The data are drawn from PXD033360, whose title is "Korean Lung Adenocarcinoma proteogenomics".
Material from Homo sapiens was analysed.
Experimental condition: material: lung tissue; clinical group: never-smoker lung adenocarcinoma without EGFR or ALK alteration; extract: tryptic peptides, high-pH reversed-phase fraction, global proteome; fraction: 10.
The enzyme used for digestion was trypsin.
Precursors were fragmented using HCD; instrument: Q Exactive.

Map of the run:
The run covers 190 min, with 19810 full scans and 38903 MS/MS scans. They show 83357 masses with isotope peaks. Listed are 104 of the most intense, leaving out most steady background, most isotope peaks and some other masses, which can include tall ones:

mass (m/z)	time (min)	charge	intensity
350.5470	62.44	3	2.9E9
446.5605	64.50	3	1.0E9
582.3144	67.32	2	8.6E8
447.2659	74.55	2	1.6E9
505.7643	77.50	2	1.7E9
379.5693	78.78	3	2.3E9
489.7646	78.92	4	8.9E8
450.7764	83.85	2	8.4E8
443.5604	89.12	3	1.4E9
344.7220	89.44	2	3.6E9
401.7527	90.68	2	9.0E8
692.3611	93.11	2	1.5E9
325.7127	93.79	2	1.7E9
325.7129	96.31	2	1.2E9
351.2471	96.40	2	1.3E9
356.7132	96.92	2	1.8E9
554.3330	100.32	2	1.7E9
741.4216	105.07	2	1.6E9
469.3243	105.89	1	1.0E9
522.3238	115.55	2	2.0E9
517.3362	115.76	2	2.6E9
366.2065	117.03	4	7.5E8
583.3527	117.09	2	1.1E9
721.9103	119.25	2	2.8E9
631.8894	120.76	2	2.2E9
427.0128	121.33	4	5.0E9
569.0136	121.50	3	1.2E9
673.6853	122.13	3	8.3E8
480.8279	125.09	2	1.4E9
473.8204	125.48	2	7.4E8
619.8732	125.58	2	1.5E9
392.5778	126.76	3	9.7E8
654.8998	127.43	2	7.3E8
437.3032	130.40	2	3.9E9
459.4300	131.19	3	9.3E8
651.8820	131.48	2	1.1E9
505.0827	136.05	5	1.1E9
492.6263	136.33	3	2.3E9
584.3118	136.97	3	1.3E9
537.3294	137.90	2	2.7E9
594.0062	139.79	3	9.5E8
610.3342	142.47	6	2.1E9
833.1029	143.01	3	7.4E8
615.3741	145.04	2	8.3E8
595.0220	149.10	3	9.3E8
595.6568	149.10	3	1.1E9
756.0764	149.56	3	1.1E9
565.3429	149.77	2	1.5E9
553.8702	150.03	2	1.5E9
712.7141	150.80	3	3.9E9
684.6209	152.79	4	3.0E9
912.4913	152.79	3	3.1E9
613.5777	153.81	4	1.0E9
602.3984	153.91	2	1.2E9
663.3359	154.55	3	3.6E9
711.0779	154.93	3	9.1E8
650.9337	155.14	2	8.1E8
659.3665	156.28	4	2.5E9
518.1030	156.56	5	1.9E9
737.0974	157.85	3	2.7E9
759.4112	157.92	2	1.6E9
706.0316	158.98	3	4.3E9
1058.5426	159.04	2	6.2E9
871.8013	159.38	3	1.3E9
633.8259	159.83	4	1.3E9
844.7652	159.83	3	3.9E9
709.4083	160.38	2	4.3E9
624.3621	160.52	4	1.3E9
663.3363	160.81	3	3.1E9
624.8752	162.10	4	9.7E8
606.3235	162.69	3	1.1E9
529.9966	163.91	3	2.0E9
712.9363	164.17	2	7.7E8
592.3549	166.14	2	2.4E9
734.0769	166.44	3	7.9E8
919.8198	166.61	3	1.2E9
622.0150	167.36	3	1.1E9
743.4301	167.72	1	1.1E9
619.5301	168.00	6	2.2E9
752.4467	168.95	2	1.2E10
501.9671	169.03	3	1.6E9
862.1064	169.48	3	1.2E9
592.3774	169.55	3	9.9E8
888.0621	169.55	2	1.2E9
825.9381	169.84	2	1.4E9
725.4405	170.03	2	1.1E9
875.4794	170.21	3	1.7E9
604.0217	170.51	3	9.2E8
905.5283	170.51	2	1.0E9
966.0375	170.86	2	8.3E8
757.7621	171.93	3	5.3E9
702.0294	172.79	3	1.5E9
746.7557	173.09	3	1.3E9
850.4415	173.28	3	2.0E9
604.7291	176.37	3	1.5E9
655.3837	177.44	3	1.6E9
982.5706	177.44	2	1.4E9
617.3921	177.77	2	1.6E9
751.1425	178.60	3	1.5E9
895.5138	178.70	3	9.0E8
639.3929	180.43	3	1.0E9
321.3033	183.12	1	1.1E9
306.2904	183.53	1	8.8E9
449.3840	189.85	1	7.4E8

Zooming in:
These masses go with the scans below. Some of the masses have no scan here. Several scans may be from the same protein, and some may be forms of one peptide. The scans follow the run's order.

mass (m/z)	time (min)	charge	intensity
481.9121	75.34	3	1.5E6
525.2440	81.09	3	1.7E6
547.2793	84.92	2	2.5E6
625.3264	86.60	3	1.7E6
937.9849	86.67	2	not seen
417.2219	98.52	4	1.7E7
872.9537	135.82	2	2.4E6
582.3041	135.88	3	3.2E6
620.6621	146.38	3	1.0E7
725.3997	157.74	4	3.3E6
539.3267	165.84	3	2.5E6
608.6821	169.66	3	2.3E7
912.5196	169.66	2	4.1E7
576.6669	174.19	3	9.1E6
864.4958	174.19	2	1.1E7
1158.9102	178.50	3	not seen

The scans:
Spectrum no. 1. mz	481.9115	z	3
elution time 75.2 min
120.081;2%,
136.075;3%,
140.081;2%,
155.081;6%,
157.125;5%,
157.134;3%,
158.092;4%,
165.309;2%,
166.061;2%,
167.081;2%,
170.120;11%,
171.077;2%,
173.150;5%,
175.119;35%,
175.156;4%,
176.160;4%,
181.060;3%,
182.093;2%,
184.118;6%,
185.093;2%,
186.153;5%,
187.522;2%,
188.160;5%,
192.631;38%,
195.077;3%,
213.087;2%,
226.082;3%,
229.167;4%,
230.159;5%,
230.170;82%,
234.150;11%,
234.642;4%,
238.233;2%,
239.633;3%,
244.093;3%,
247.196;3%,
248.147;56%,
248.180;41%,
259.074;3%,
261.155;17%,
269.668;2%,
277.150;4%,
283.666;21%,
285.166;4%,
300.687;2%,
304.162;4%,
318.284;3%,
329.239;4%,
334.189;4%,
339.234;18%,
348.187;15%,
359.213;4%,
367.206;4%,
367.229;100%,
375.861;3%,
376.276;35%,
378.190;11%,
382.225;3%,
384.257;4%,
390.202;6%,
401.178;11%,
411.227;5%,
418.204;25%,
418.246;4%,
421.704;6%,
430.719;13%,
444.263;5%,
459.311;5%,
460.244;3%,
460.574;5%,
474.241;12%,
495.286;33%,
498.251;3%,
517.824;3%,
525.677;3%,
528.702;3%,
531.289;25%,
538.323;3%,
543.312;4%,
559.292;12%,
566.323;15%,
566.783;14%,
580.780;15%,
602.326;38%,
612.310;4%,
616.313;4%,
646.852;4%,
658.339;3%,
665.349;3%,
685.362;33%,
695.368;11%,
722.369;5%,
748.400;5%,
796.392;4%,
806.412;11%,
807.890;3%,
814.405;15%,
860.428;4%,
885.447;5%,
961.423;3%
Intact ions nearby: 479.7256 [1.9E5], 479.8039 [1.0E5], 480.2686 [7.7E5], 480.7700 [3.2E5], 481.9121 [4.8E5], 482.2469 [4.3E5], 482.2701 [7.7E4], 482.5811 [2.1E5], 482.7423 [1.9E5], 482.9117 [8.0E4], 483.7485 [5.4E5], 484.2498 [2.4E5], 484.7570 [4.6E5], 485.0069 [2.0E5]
Peak annotations: y1 +R = 175.119, y2 +E = 304.162, y3 +N = 418.204, y4 +L = 531.289, y5 +A = 602.326, b1 +[+229.1629]-H = 367.229, b1 2+ = 184.118, b2 +Q = 495.286, b2 2+ = 248.147, b3 +A = 566.323, b3 2+ = 283.666, b4 +E = 695.368, b4 2+ = 348.187, b5 2+ +M[+15.9949] = 421.704, y1-NH3 = 158.092, y3-NH3 = 401.178, y6-CH4SO = 685.362, y7-CH4SO = 814.405, y8-CH4SO = 885.447, b2-NH3 2+ = 239.633, a1 = 339.234, prec 2+ = 722.369, internal-NE-H2O = 226.082, internal-NE = 244.093, whole tag = 230.170
Candidate: [+229.1629]-HQAEM[+15.9949]ALNER (99%)
From: SH2/SH3 adapter protein NCK1 (NCK1, P16333)

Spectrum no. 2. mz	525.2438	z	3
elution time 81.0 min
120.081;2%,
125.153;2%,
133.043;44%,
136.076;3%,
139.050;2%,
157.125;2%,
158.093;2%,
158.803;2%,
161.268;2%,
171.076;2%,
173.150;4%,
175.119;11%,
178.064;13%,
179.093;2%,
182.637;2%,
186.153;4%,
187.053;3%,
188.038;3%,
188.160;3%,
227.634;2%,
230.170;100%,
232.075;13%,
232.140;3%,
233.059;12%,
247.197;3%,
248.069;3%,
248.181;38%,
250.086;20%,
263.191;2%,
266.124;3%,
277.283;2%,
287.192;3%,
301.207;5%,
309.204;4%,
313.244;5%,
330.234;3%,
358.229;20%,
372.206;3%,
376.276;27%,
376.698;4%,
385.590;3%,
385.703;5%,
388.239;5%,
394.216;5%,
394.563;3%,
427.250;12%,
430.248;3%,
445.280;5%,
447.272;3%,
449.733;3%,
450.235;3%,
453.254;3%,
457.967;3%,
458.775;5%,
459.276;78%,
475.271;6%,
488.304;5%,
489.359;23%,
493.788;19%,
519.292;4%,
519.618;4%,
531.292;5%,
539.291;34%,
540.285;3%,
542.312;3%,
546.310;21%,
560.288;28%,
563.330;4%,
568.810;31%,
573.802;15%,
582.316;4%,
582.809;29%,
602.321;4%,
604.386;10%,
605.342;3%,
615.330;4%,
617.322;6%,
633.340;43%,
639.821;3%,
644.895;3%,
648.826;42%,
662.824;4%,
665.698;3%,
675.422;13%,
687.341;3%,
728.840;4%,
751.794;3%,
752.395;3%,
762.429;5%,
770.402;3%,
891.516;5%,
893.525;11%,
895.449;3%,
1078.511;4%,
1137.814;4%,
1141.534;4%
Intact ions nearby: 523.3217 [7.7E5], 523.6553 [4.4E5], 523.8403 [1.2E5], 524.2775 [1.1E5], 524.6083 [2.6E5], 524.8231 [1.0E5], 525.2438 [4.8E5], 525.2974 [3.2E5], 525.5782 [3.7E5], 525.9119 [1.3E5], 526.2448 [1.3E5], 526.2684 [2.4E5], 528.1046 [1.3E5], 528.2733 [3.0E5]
Peak annotations: y2 +C[+57.0215]A = 250.086, b1 +[+229.1629]-G = 287.192, b2 +A = 358.229, b4 +SD = 560.288, b5 2+ +K[+229.1629] = 459.276, b6 2+ +C[+57.0215] = 539.291, b7 2+ +S = 582.809, b8 2+ +C[+57.0215] = 662.824, y2-H2O = 232.075, b3-H2O = 427.250, b7-H2O 2+ = 573.802, a2 = 330.234, Imm-C(cam) = 133.043, whole tag = 230.170
Candidate: [+229.1629]-GASDK[+229.1629]C[+57.0215]SC[+57.0215]C[+57.0215]A (99%)
From: Metallothionein-2 (MT2A, P02795)

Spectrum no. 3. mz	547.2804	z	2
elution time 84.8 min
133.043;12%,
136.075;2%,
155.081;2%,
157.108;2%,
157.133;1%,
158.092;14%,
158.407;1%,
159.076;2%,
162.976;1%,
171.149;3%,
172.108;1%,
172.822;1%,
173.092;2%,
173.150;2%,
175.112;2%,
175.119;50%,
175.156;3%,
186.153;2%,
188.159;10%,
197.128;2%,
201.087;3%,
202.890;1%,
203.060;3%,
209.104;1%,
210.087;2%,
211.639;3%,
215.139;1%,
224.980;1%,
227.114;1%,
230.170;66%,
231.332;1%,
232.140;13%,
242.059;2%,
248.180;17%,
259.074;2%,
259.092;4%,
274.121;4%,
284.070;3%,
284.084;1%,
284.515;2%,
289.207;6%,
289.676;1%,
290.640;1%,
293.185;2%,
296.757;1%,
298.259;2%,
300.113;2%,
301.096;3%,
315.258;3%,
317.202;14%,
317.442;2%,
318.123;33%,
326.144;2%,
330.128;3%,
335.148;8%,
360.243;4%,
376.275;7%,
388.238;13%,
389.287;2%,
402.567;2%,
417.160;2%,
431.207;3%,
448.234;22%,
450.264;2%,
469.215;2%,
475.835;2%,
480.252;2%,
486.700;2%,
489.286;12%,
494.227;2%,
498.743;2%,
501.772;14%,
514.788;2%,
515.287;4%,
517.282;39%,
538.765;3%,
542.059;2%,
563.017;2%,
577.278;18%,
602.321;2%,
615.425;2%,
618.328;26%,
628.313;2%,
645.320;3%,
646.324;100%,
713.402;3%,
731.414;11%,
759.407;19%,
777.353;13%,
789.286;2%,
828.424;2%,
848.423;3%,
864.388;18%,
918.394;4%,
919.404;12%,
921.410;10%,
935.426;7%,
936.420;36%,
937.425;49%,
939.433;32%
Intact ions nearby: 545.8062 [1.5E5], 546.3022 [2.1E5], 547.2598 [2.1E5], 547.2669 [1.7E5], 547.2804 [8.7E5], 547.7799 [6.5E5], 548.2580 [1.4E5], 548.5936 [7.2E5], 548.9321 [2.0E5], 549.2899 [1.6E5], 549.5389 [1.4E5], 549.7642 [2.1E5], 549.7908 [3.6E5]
Peak annotations: y1 +R = 175.119, y2 +C[+57.0215] = 335.148, y3 +I = 448.234, y4 +E = 577.278, y6 +AE = 777.353, b1 +[+229.1629]-S = 317.202, b2 +A = 388.238, b3 +E = 517.282, b4 +E = 646.324, b5 +I = 759.407, y1-H2O = 157.108, y1-NH3 = 158.092, y2-NH3 = 318.123, y3-NH3 = 431.207, b4-H2O = 628.313, a1 = 289.207, a2 = 360.243, a3 = 489.286, a4 = 618.328, a5 = 731.414, prec-NH3 2+ = 538.765, internal-AE-CO = 173.092, internal-AE = 201.087, internal-EE = 259.092, internal-IC[+57.0215] = 274.121, internal-AEE = 330.128, Imm-C(cam) = 133.043, whole tag = 230.170
Candidate: [+229.1629]-SAEEIC[+57.0215]R (99%)
From: Formin-like protein 3 (FMNL3, Q8IVF7)

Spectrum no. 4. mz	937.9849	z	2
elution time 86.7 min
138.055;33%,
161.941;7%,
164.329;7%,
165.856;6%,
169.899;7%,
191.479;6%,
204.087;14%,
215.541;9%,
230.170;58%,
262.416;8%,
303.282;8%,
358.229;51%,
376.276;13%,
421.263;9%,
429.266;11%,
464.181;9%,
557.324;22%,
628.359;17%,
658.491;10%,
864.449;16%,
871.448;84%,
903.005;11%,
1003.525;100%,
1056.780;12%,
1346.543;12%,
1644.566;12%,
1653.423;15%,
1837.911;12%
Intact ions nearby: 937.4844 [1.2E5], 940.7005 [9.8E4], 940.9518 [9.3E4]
Peak annotations: y1 +K[+229.1629] = 376.276, y7 = 1003.525, b1 +[+229.1629]-Q = 358.229, b2 +A = 429.266, b3 +Q = 557.324, b4 +A = 628.359, b7 +AGD = 871.448, whole tag = 230.170
Candidate: [+229.1629]-QAQAAGDPQGSEEK[+229.1629] via the M+1 peak (90%)
From: Protein Shroom2 (SHROOM2, Q13796)

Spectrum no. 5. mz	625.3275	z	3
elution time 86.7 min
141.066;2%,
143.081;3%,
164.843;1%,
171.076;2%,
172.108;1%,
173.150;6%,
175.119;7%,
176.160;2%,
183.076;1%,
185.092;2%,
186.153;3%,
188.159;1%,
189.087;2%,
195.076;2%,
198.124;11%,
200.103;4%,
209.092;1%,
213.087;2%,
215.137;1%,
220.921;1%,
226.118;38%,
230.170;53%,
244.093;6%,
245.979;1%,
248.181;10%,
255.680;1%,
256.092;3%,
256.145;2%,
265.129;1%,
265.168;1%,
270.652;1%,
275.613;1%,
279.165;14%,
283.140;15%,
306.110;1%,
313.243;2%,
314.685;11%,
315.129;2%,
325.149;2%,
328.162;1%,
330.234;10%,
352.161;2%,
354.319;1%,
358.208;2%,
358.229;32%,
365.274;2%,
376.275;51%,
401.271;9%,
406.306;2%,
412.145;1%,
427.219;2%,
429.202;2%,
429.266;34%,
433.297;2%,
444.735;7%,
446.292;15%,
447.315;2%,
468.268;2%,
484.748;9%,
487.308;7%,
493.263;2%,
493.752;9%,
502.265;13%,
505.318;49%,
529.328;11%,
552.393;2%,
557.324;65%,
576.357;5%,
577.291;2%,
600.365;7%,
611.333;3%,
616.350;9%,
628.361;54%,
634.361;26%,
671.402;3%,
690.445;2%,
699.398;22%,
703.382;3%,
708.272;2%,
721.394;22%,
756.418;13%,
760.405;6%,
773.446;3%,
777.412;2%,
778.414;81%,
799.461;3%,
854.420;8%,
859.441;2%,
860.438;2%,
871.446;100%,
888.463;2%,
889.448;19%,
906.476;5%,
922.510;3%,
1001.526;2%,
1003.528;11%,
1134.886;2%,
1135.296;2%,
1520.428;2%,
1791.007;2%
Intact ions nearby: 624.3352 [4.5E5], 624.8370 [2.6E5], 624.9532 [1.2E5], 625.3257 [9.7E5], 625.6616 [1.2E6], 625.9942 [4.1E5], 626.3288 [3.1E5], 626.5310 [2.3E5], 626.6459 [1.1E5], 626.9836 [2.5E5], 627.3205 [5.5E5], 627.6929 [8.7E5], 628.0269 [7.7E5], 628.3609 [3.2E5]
Peak annotations: y1 +K[+229.1629] = 376.275, y2 +E = 505.318, y3 +E = 634.361, y4 +S = 721.394, y5 +G = 778.414, y6 +Q = 906.476, y7 +P = 1003.528, y7 2+ = 502.265, b1 +[+229.1629]-Q = 358.229, b2 +A = 429.266, b3 +Q = 557.324, b4 +A = 628.361, b5 +A = 699.398, b6 +G = 756.418, b7 +D = 871.446, y2-H2O = 487.308, y3-H2O = 616.350, y4-H2O = 703.382, y5-H2O = 760.405, y6-H2O = 888.463, y6-NH3 = 889.448, y6-H2O 2+ = 444.735, y7-H2O 2+ = 493.263, y7-NH3 2+ = 493.752, b4-NH3 = 611.333, b7-NH3 = 854.420, a1 = 330.234, a2 = 401.271, a3 = 529.328, a4 = 600.365, a5 = 671.402, internal-AA = 143.081, internal-AQ-CO = 172.108, internal-DP-CO = 185.092, internal-PQ-CO = 198.124, internal-AQ = 200.103, internal-DP = 213.087, internal-PQ = 226.118, internal-AGD = 244.093, internal-PQG = 283.140, internal-AAGD = 315.129, internal-QAAG = 328.162, whole tag = 230.170
Candidate: [+229.1629]-QAQAAGDPQGSEEK[+229.1629] (99%)
From: Protein Shroom2 (SHROOM2, Q13796)

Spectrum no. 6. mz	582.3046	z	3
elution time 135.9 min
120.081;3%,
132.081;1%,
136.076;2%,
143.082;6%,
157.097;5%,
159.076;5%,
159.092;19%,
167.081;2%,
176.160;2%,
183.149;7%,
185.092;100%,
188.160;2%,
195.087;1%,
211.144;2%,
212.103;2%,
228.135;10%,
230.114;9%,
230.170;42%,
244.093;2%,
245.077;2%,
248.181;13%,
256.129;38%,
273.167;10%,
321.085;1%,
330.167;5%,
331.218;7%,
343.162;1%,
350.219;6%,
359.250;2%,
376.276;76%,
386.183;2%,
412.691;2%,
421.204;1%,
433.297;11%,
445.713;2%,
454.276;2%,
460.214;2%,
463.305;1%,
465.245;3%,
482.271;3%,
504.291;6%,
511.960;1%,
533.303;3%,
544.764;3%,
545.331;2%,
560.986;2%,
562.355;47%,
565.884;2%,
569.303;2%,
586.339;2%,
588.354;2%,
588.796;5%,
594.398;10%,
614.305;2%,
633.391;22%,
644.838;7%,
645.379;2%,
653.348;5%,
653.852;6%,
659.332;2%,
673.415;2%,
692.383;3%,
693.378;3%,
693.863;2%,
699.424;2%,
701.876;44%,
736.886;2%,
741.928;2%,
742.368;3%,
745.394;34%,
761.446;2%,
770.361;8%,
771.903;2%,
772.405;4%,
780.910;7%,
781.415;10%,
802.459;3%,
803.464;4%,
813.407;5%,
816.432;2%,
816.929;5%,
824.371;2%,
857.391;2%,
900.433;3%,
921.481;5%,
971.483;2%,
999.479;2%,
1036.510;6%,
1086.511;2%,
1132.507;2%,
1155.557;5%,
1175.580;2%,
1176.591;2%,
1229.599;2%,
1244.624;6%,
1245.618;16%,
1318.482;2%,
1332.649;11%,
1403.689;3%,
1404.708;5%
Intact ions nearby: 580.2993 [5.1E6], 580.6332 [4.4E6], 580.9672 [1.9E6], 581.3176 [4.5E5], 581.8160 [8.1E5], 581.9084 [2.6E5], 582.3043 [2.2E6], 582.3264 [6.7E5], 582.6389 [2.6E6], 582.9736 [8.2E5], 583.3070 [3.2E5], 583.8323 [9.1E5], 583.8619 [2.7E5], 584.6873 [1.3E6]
Peak annotations: y1 +K[+229.1629] = 376.276, y2 +W = 562.355, y3 +A = 633.391, y4 +Q = 761.446, y5 +C[+57.0215] = 921.481, y6 +D = 1036.510, y8 2+ +LR = 653.348, y9 2+ +P = 701.876, y10 2+ +S = 745.394, y11 2+ +A = 780.910, y12 2+ +A = 816.432, b2 +[+42.0106]-AA = 185.092, b3 +A = 256.129, b4 +S = 343.162, y1-NH3 = 359.250, y2-NH3 = 545.331, y2-NH3 2+ = 273.167, y7-NH3 = 1175.580, y8-NH3 2+ = 644.838, y10-NH3 2+ = 736.886, y11-H2O 2+ = 771.903, y11-NH3 2+ = 772.405, b2-H2O = 167.081, a2 = 157.097, a3 = 228.135, internal-AA = 143.082, internal-AS = 159.076, internal-PL-CO = 183.149, internal-PL = 211.144, internal-AAS-H2O = 212.103, internal-AAS = 230.114, internal-QAW = 386.183, internal-SPLR = 454.276, internal-PLRD = 482.271, internal-PLRDC[+57.0215]Q = 770.361, Imm-W = 159.092, whole tag = 230.170, y8 2+ M+1 = 653.852, y11 2+ M+1 = 781.415, y7-NH3 M+1 = 1176.591
Candidate: [+42.0106]-AAASPLRDC[+57.0215]QAWK[+229.1629] (99%)
From: Tetratricopeptide repeat protein 38 (TTC38, Q5R3I4)

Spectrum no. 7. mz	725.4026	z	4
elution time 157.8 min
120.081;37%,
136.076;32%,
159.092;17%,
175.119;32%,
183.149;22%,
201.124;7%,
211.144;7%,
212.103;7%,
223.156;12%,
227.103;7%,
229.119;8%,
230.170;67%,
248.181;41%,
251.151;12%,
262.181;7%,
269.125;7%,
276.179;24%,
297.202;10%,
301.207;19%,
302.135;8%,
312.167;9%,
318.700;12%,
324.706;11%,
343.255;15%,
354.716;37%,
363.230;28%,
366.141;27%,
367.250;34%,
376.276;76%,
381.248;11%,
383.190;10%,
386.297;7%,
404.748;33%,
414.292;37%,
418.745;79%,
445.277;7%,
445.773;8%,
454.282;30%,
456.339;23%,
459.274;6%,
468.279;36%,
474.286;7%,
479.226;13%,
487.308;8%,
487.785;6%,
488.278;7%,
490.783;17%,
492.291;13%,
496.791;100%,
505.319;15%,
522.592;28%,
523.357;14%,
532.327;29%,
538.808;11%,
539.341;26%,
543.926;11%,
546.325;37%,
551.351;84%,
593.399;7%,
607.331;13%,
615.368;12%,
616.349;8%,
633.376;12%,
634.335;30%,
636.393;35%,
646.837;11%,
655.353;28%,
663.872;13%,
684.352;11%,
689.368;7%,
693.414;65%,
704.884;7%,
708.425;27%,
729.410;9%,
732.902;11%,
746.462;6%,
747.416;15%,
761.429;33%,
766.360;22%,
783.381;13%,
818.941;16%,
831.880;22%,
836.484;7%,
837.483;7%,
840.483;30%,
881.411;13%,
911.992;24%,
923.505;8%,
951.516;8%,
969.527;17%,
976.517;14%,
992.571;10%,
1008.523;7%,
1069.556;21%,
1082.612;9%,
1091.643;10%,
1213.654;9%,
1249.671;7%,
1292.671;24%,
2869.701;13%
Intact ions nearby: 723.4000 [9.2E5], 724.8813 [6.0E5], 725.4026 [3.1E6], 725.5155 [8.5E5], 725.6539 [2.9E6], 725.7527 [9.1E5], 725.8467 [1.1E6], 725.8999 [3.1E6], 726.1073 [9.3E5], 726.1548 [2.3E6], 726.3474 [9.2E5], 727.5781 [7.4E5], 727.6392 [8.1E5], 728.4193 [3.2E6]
Peak annotations: y1 +R = 175.119, y8 2+ = 492.291, y12 2+ = 655.353, y13 2+ +V = 704.884, y14 2+ +L = 761.429, y15 2+ +D = 818.941, y17 2+ +SV = 911.992, y18 2+ +E = 976.517, y19 2+ +W = 1069.556, b1 +[+229.1629]-A = 301.207, b2 +L = 414.292, b3 +H = 551.351, b3 2+ = 276.179, b4 2+ +P = 324.706, b5 2+ +L = 381.248, b6 2+ +W = 474.286, b7 2+ +E = 538.808, b10 2+ +SVD = 689.368, y12-NH3 = 1292.671, y12-NH3 2+ = 646.837, a2 = 386.297, a3 = 523.357, internal-PGG = 212.103, internal-SVD = 302.135, Imm-W = 159.092, whole tag = 230.170
Candidate: [+229.1629]-ALHPLWESVDLVPGGDRQSPINIR (99%)
From: Carbonic anhydrase 5B, mitochondrial (CA5B, Q9Y2D0)

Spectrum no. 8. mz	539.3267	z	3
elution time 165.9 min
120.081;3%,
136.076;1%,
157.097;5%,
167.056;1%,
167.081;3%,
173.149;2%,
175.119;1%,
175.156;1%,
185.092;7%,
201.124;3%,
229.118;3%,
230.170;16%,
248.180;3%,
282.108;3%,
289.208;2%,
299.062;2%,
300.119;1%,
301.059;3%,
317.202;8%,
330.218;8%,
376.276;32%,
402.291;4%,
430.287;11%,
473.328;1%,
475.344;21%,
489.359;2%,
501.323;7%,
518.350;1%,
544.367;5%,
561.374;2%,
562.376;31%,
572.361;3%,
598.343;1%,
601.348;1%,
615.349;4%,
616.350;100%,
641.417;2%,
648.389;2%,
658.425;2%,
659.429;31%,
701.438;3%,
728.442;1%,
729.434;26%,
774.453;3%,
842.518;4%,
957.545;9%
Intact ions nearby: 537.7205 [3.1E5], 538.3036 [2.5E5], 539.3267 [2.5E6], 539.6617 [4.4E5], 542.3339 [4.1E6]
Peak annotations: y1 +K[+229.1629] = 376.276, y2 +V = 475.344, y3 +S = 562.376, y4 +P = 659.429, y4 2+ = 330.218, y5 +D = 774.453, b1 +[+229.1629]-S = 317.202, b2 +L = 430.287, b3 +A = 501.323, b4 +D = 616.350, b5 +I = 729.434, b6 +L = 842.518, b7 +D = 957.545, y3-H2O = 544.367, y4-H2O = 641.417, b4-H2O = 598.343, a1 = 289.208, a2 = 402.291, a3 = 473.328, a5 = 701.438, internal-PS-CO = 157.097, internal-PS-H2O = 167.081, internal-PS = 185.092, internal-DI-CO = 201.124, internal-DI = 229.118, internal-DPS-H2O = 282.108, internal-DPS = 300.119, whole tag = 230.170
Candidate: [+229.1629]-SLADILDPSVK[+229.1629] (99%)
From: Protein Shroom2 (SHROOM2, Q13796)

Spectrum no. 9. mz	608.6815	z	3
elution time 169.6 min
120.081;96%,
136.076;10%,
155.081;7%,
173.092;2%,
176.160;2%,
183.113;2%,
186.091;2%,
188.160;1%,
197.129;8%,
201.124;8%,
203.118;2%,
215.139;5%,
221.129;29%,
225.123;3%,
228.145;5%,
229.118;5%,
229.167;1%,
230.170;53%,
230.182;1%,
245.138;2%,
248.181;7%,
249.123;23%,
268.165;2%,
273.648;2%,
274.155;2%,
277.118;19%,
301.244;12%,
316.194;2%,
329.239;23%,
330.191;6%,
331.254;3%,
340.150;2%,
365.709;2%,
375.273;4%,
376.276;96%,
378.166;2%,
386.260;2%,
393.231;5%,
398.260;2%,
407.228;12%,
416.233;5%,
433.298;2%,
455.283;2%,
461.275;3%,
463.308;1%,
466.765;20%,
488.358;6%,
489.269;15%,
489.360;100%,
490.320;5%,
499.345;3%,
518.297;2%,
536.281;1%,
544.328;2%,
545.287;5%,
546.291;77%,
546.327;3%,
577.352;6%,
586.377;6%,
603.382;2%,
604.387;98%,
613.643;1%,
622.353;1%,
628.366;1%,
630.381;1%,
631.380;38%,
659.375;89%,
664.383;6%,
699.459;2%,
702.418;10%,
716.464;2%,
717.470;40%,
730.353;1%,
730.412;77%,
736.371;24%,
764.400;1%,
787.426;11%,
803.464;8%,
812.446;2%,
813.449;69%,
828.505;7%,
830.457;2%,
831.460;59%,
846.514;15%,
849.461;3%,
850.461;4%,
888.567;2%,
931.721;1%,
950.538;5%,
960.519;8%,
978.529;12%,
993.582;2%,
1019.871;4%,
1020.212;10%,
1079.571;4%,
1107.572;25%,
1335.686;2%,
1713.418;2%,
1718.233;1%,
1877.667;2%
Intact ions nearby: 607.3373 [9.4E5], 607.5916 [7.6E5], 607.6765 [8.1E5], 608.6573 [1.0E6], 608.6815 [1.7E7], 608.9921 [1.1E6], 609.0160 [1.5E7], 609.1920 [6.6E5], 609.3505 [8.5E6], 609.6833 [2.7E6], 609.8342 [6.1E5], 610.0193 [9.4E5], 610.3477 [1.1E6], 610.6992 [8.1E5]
Peak annotations: y1 +K[+229.1629] = 376.276, y2 +L = 489.360, y3 +D = 604.387, y4 +I = 717.470, y5 +E = 846.514, y6 +F = 993.582, b1 +[+229.1629]-V = 329.239, b2 +C[+57.0215] = 489.269, b3 +G = 546.291, b4 +L = 659.375, b5 +A = 730.412, b6 +T = 831.460, b7 +F = 978.529, b8 +E = 1107.572, b10 +ID = 1335.686, y3-H2O = 586.377, y4-H2O = 699.459, y5-H2O = 828.505, b6-H2O = 813.449, b7-H2O = 960.519, a1 = 301.244, a2 = 461.275, a3 = 518.297, a4 = 631.380, a5 = 702.418, a6 = 803.464, a7 = 950.538, a8 = 1079.571, internal-AT-H2O = 155.081, internal-AT = 173.092, internal-ID-CO = 201.124, internal-TF-CO = 221.129, internal-ID = 229.118, internal-TF = 249.123, internal-FE = 277.118, internal-TFE = 378.166, Imm-F = 120.081, whole tag = 230.170
Candidate: [+229.1629]-VC[+57.0215]GLATFEIDLK[+229.1629] (99%)
From: Density-regulated protein (DENR, O43583)

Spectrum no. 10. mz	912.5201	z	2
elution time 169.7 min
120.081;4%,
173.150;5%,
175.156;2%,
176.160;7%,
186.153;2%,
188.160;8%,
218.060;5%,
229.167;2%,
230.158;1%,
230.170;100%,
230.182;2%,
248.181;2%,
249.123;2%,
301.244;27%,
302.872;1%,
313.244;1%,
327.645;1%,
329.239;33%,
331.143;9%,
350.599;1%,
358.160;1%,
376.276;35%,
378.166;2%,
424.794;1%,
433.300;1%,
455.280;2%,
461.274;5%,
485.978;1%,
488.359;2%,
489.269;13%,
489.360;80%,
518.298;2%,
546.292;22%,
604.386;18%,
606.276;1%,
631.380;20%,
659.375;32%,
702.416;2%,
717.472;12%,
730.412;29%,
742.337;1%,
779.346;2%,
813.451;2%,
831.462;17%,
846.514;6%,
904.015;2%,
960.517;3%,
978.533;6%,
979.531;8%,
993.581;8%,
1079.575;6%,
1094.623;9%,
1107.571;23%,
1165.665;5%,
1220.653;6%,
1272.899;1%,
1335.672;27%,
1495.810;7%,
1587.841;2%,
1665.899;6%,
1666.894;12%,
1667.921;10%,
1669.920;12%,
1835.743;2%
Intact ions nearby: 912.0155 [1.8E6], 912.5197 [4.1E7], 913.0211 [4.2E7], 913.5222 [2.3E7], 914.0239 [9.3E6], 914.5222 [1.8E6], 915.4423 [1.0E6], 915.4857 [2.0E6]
Same neutral mass as scan 9, in a different charge state and at about the same time. Recurring here: scan 9's b8, b10, y1, y2, y3, y4, y5 and y6.
Peak annotations: y1 +K[+229.1629] = 376.276, y2 +L = 489.360, y3 +D = 604.386, y4 +I = 717.472, y5 +E = 846.514, y6 +F = 993.581, y7 +T = 1094.623, y8 +A = 1165.665, y11 +C[+57.0215]GL = 1495.810, b1 +[+229.1629]-V = 329.239, b2 +C[+57.0215] = 489.269, b3 +G = 546.292, b4 +L = 659.375, b5 +A = 730.412, b6 +T = 831.462, b7 +F = 978.533, b8 +E = 1107.571, b9 +I = 1220.653, b10 +D = 1335.672, b6-H2O = 813.451, b7-H2O = 960.517, a1 = 301.244, a2 = 461.274, a3 = 518.298, a4 = 631.380, a5 = 702.416, a8 = 1079.575, prec-NH3 2+ = 904.015, internal-C[+57.0215]G = 218.060, internal-TF = 249.123, internal-C[+57.0215]GL = 331.143, internal-EID = 358.160, internal-TFE = 378.166, Imm-F = 120.081, whole tag = 230.170
Candidate: [+229.1629]-VC[+57.0215]GLATFEIDLK[+229.1629] (99%)
From: Density-regulated protein (DENR, O43583)

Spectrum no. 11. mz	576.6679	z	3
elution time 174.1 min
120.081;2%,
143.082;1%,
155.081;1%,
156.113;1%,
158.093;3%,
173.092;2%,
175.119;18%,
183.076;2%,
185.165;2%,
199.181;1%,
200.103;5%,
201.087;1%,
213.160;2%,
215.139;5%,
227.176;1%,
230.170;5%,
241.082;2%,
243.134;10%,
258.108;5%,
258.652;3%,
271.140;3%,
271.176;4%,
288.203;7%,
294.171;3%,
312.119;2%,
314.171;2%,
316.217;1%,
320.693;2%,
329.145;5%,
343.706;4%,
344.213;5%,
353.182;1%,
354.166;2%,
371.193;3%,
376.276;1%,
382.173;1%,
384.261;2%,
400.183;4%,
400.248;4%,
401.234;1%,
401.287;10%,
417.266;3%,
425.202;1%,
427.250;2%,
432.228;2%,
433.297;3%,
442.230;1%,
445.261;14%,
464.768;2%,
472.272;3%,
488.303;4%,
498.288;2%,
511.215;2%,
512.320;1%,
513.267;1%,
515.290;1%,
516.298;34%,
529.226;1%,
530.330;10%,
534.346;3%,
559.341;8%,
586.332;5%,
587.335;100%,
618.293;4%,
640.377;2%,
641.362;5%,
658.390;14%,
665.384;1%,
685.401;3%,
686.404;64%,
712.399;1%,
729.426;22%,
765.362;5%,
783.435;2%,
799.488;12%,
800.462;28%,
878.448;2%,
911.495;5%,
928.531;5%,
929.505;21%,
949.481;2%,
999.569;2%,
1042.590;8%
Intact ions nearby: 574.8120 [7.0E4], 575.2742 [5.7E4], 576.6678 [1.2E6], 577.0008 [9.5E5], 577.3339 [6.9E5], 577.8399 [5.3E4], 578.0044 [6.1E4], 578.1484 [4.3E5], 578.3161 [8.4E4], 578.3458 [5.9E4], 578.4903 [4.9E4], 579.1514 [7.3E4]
Peak annotations: y1 +R = 175.119, y2 +L = 288.203, y3 +L = 401.287, y4 +E = 530.330, y5 +Q = 658.390, y6 +A = 729.426, y7 +A = 800.462, y8 +E = 929.505, y9 +L = 1042.590, b1 +[+229.1629]-N = 344.213, b2 +T = 445.261, b3 +A = 516.298, b4 +A = 587.335, b5 +V = 686.404, b6 +L = 799.488, b7 +E = 928.531, b8 +A = 999.569, y1-NH3 = 158.093, y2-NH3 = 271.176, y3-NH3 = 384.261, y4-H2O = 512.320, y5-H2O = 640.377, y5-NH3 = 641.362, y5-H2O 2+ = 320.693, y6-NH3 = 712.399, y7-NH3 = 783.435, b2-H2O = 427.250, b3-H2O = 498.288, b7-NH3 = 911.495, a1 = 316.217, a2 = 417.266, a3 = 488.303, a4 = 559.341, internal-AA = 143.082, internal-TA-H2O = 155.081, internal-TA = 173.092, internal-EA-H2O = 183.076, internal-VL-CO = 185.165, internal-LL-CO = 199.181, internal-AQ = 200.103, internal-EA = 201.087, internal-VL = 213.160, internal-LE-CO = 215.139, internal-LL = 227.176, internal-LE = 243.134, internal-QE = 258.108, internal-AAQ = 271.140, internal-LEA = 314.171, internal-AQE = 329.145, internal-QEL-H2O = 353.182, internal-QEL = 371.193, internal-EAAQ = 400.183, internal-AQEL = 442.230, whole tag = 230.170
Candidate: [+229.1629]-NTAAVLEAAQELLR (99%)
From: ATPase family gene 2 protein homolog B (AFG2B, Q9BVQ7)

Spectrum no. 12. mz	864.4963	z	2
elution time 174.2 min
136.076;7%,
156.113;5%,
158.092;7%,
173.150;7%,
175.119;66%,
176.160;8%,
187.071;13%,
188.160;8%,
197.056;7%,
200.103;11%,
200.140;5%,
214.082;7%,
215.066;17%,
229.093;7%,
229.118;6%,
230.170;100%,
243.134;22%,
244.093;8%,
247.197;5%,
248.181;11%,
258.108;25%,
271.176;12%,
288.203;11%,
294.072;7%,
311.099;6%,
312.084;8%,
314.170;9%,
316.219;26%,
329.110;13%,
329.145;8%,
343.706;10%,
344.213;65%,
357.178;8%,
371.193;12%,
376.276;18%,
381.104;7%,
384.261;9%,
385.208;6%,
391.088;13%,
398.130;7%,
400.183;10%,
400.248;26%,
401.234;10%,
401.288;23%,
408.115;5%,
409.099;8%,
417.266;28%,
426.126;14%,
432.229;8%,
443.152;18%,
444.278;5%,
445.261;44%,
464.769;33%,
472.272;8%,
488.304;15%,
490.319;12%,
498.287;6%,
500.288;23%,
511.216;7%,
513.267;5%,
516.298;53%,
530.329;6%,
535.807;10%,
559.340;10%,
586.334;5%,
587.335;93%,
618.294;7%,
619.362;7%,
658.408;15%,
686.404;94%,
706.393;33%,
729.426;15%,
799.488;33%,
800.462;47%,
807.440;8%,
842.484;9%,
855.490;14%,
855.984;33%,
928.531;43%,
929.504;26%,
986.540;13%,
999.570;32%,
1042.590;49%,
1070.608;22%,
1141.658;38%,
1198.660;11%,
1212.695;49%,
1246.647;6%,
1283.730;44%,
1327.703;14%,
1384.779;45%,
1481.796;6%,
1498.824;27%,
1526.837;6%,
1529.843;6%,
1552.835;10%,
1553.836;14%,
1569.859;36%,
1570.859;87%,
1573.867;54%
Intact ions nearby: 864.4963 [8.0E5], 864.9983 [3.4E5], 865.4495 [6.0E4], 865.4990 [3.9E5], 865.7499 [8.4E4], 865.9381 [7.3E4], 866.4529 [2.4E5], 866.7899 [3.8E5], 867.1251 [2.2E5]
The same neutral mass as scan 11, at another charge and at about the same time. Recurring here: scan 11's y1, y2, y3, y4, y6, y7, y8 and y9.
Peak annotations: y1 +R = 175.119, y2 +L = 288.203, y3 +L = 401.288, y4 +E = 530.329, y6 +AQ = 729.426, y7 +A = 800.462, y8 +E = 929.504, y9 +L = 1042.590, y10 +V = 1141.658, y11 +A = 1212.695, y12 +A = 1283.730, y13 +T = 1384.779, b1 +[+229.1629]-N = 344.213, b2 +T = 445.261, b3 +A = 516.298, b4 +A = 587.335, b5 +V = 686.404, b6 +L = 799.488, b7 +E = 928.531, b8 +A = 999.570, b9 +A = 1070.608, b10 +Q = 1198.660, b11 +E = 1327.703, y1-NH3 = 158.092, y2-NH3 = 271.176, y3-NH3 = 384.261, b3-H2O = 498.287, a1 = 316.219, a2 = 417.266, a3 = 488.304, a4 = 559.340, a5 = 658.408, prec-H2O 2+ = 855.490, prec-NH3 2+ = 855.984, internal-AQ = 200.103, internal-LE = 243.134, internal-QE = 258.108, internal-LEA = 314.170, internal-AQE = 329.145, internal-QEL = 371.193, internal-LEAA = 385.208, internal-EAAQ = 400.183, whole tag = 230.170
Candidate: [+229.1629]-NTAAVLEAAQELLR (99%)
From: ATPase family gene 2 protein homolog B (AFG2B, Q9BVQ7)

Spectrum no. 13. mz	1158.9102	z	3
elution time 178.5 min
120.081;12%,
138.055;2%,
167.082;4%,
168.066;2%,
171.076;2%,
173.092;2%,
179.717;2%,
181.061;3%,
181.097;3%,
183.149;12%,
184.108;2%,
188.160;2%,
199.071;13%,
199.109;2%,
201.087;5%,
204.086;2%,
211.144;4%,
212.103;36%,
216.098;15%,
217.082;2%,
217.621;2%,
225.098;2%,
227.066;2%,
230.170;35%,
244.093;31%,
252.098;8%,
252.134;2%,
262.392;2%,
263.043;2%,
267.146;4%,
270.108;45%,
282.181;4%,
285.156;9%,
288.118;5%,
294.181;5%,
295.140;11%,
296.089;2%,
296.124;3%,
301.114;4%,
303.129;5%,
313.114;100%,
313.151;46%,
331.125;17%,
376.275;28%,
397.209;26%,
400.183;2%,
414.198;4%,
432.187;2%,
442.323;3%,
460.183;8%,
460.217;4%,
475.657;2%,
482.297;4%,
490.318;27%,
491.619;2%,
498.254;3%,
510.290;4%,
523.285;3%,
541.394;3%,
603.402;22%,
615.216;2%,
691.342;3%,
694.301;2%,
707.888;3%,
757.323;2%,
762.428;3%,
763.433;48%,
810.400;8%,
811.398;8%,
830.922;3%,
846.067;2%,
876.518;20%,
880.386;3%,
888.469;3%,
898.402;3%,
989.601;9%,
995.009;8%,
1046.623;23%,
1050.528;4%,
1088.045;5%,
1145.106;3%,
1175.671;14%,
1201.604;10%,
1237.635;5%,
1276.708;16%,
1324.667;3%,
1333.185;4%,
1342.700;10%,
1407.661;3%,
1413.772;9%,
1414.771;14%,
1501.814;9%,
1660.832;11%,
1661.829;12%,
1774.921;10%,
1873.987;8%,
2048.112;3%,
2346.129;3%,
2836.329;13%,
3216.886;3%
Peak annotations: -
Candidate: unidentified

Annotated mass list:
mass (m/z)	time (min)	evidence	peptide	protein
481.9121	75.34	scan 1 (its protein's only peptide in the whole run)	[+229.1629]-HQAEM[+15.9949]ALNER	NCK1 (rests on one peptide)
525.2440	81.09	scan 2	[+229.1629]-GASDK[+229.1629]C[+57.0215]SC[+57.0215]C[+57.0215]A	MT2A
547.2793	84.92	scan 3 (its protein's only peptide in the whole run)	[+229.1629]-SAEEIC[+57.0215]R	FMNL3 (rests on one peptide)
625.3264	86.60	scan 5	[+229.1629]-QAQAAGDPQGSEEK[+229.1629]	SHROOM2
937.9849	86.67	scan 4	[+229.1629]-QAQAAGDPQGSEEK[+229.1629] via the M+1 peak	SHROOM2
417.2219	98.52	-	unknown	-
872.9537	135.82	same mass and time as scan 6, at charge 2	[+42.0106]-AAASPLRDC[+57.0215]QAWK[+229.1629]	TTC38
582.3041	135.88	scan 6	[+42.0106]-AAASPLRDC[+57.0215]QAWK[+229.1629]	TTC38
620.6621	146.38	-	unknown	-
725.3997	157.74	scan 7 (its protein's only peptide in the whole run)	[+229.1629]-ALHPLWESVDLVPGGDRQSPINIR	CA5B (rests on one peptide)
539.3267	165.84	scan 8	[+229.1629]-SLADILDPSVK[+229.1629]	SHROOM2
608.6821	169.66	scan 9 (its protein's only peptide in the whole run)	[+229.1629]-VC[+57.0215]GLATFEIDLK[+229.1629]	DENR (rests on one peptide)
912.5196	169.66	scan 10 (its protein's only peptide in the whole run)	[+229.1629]-VC[+57.0215]GLATFEIDLK[+229.1629]	DENR (rests on one peptide)
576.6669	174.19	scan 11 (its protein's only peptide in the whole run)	[+229.1629]-NTAAVLEAAQELLR	AFG2B (rests on one peptide)
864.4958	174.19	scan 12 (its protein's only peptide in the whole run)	[+229.1629]-NTAAVLEAAQELLR	AFG2B (rests on one peptide)
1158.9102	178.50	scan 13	unknown	-

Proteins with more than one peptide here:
- Scans 4, 5 and 8: 2 peptides of Protein Shroom2 (SHROOM2, Q13796). These scans cover residues 251-264 and 1329-1339 of its 1616 residues.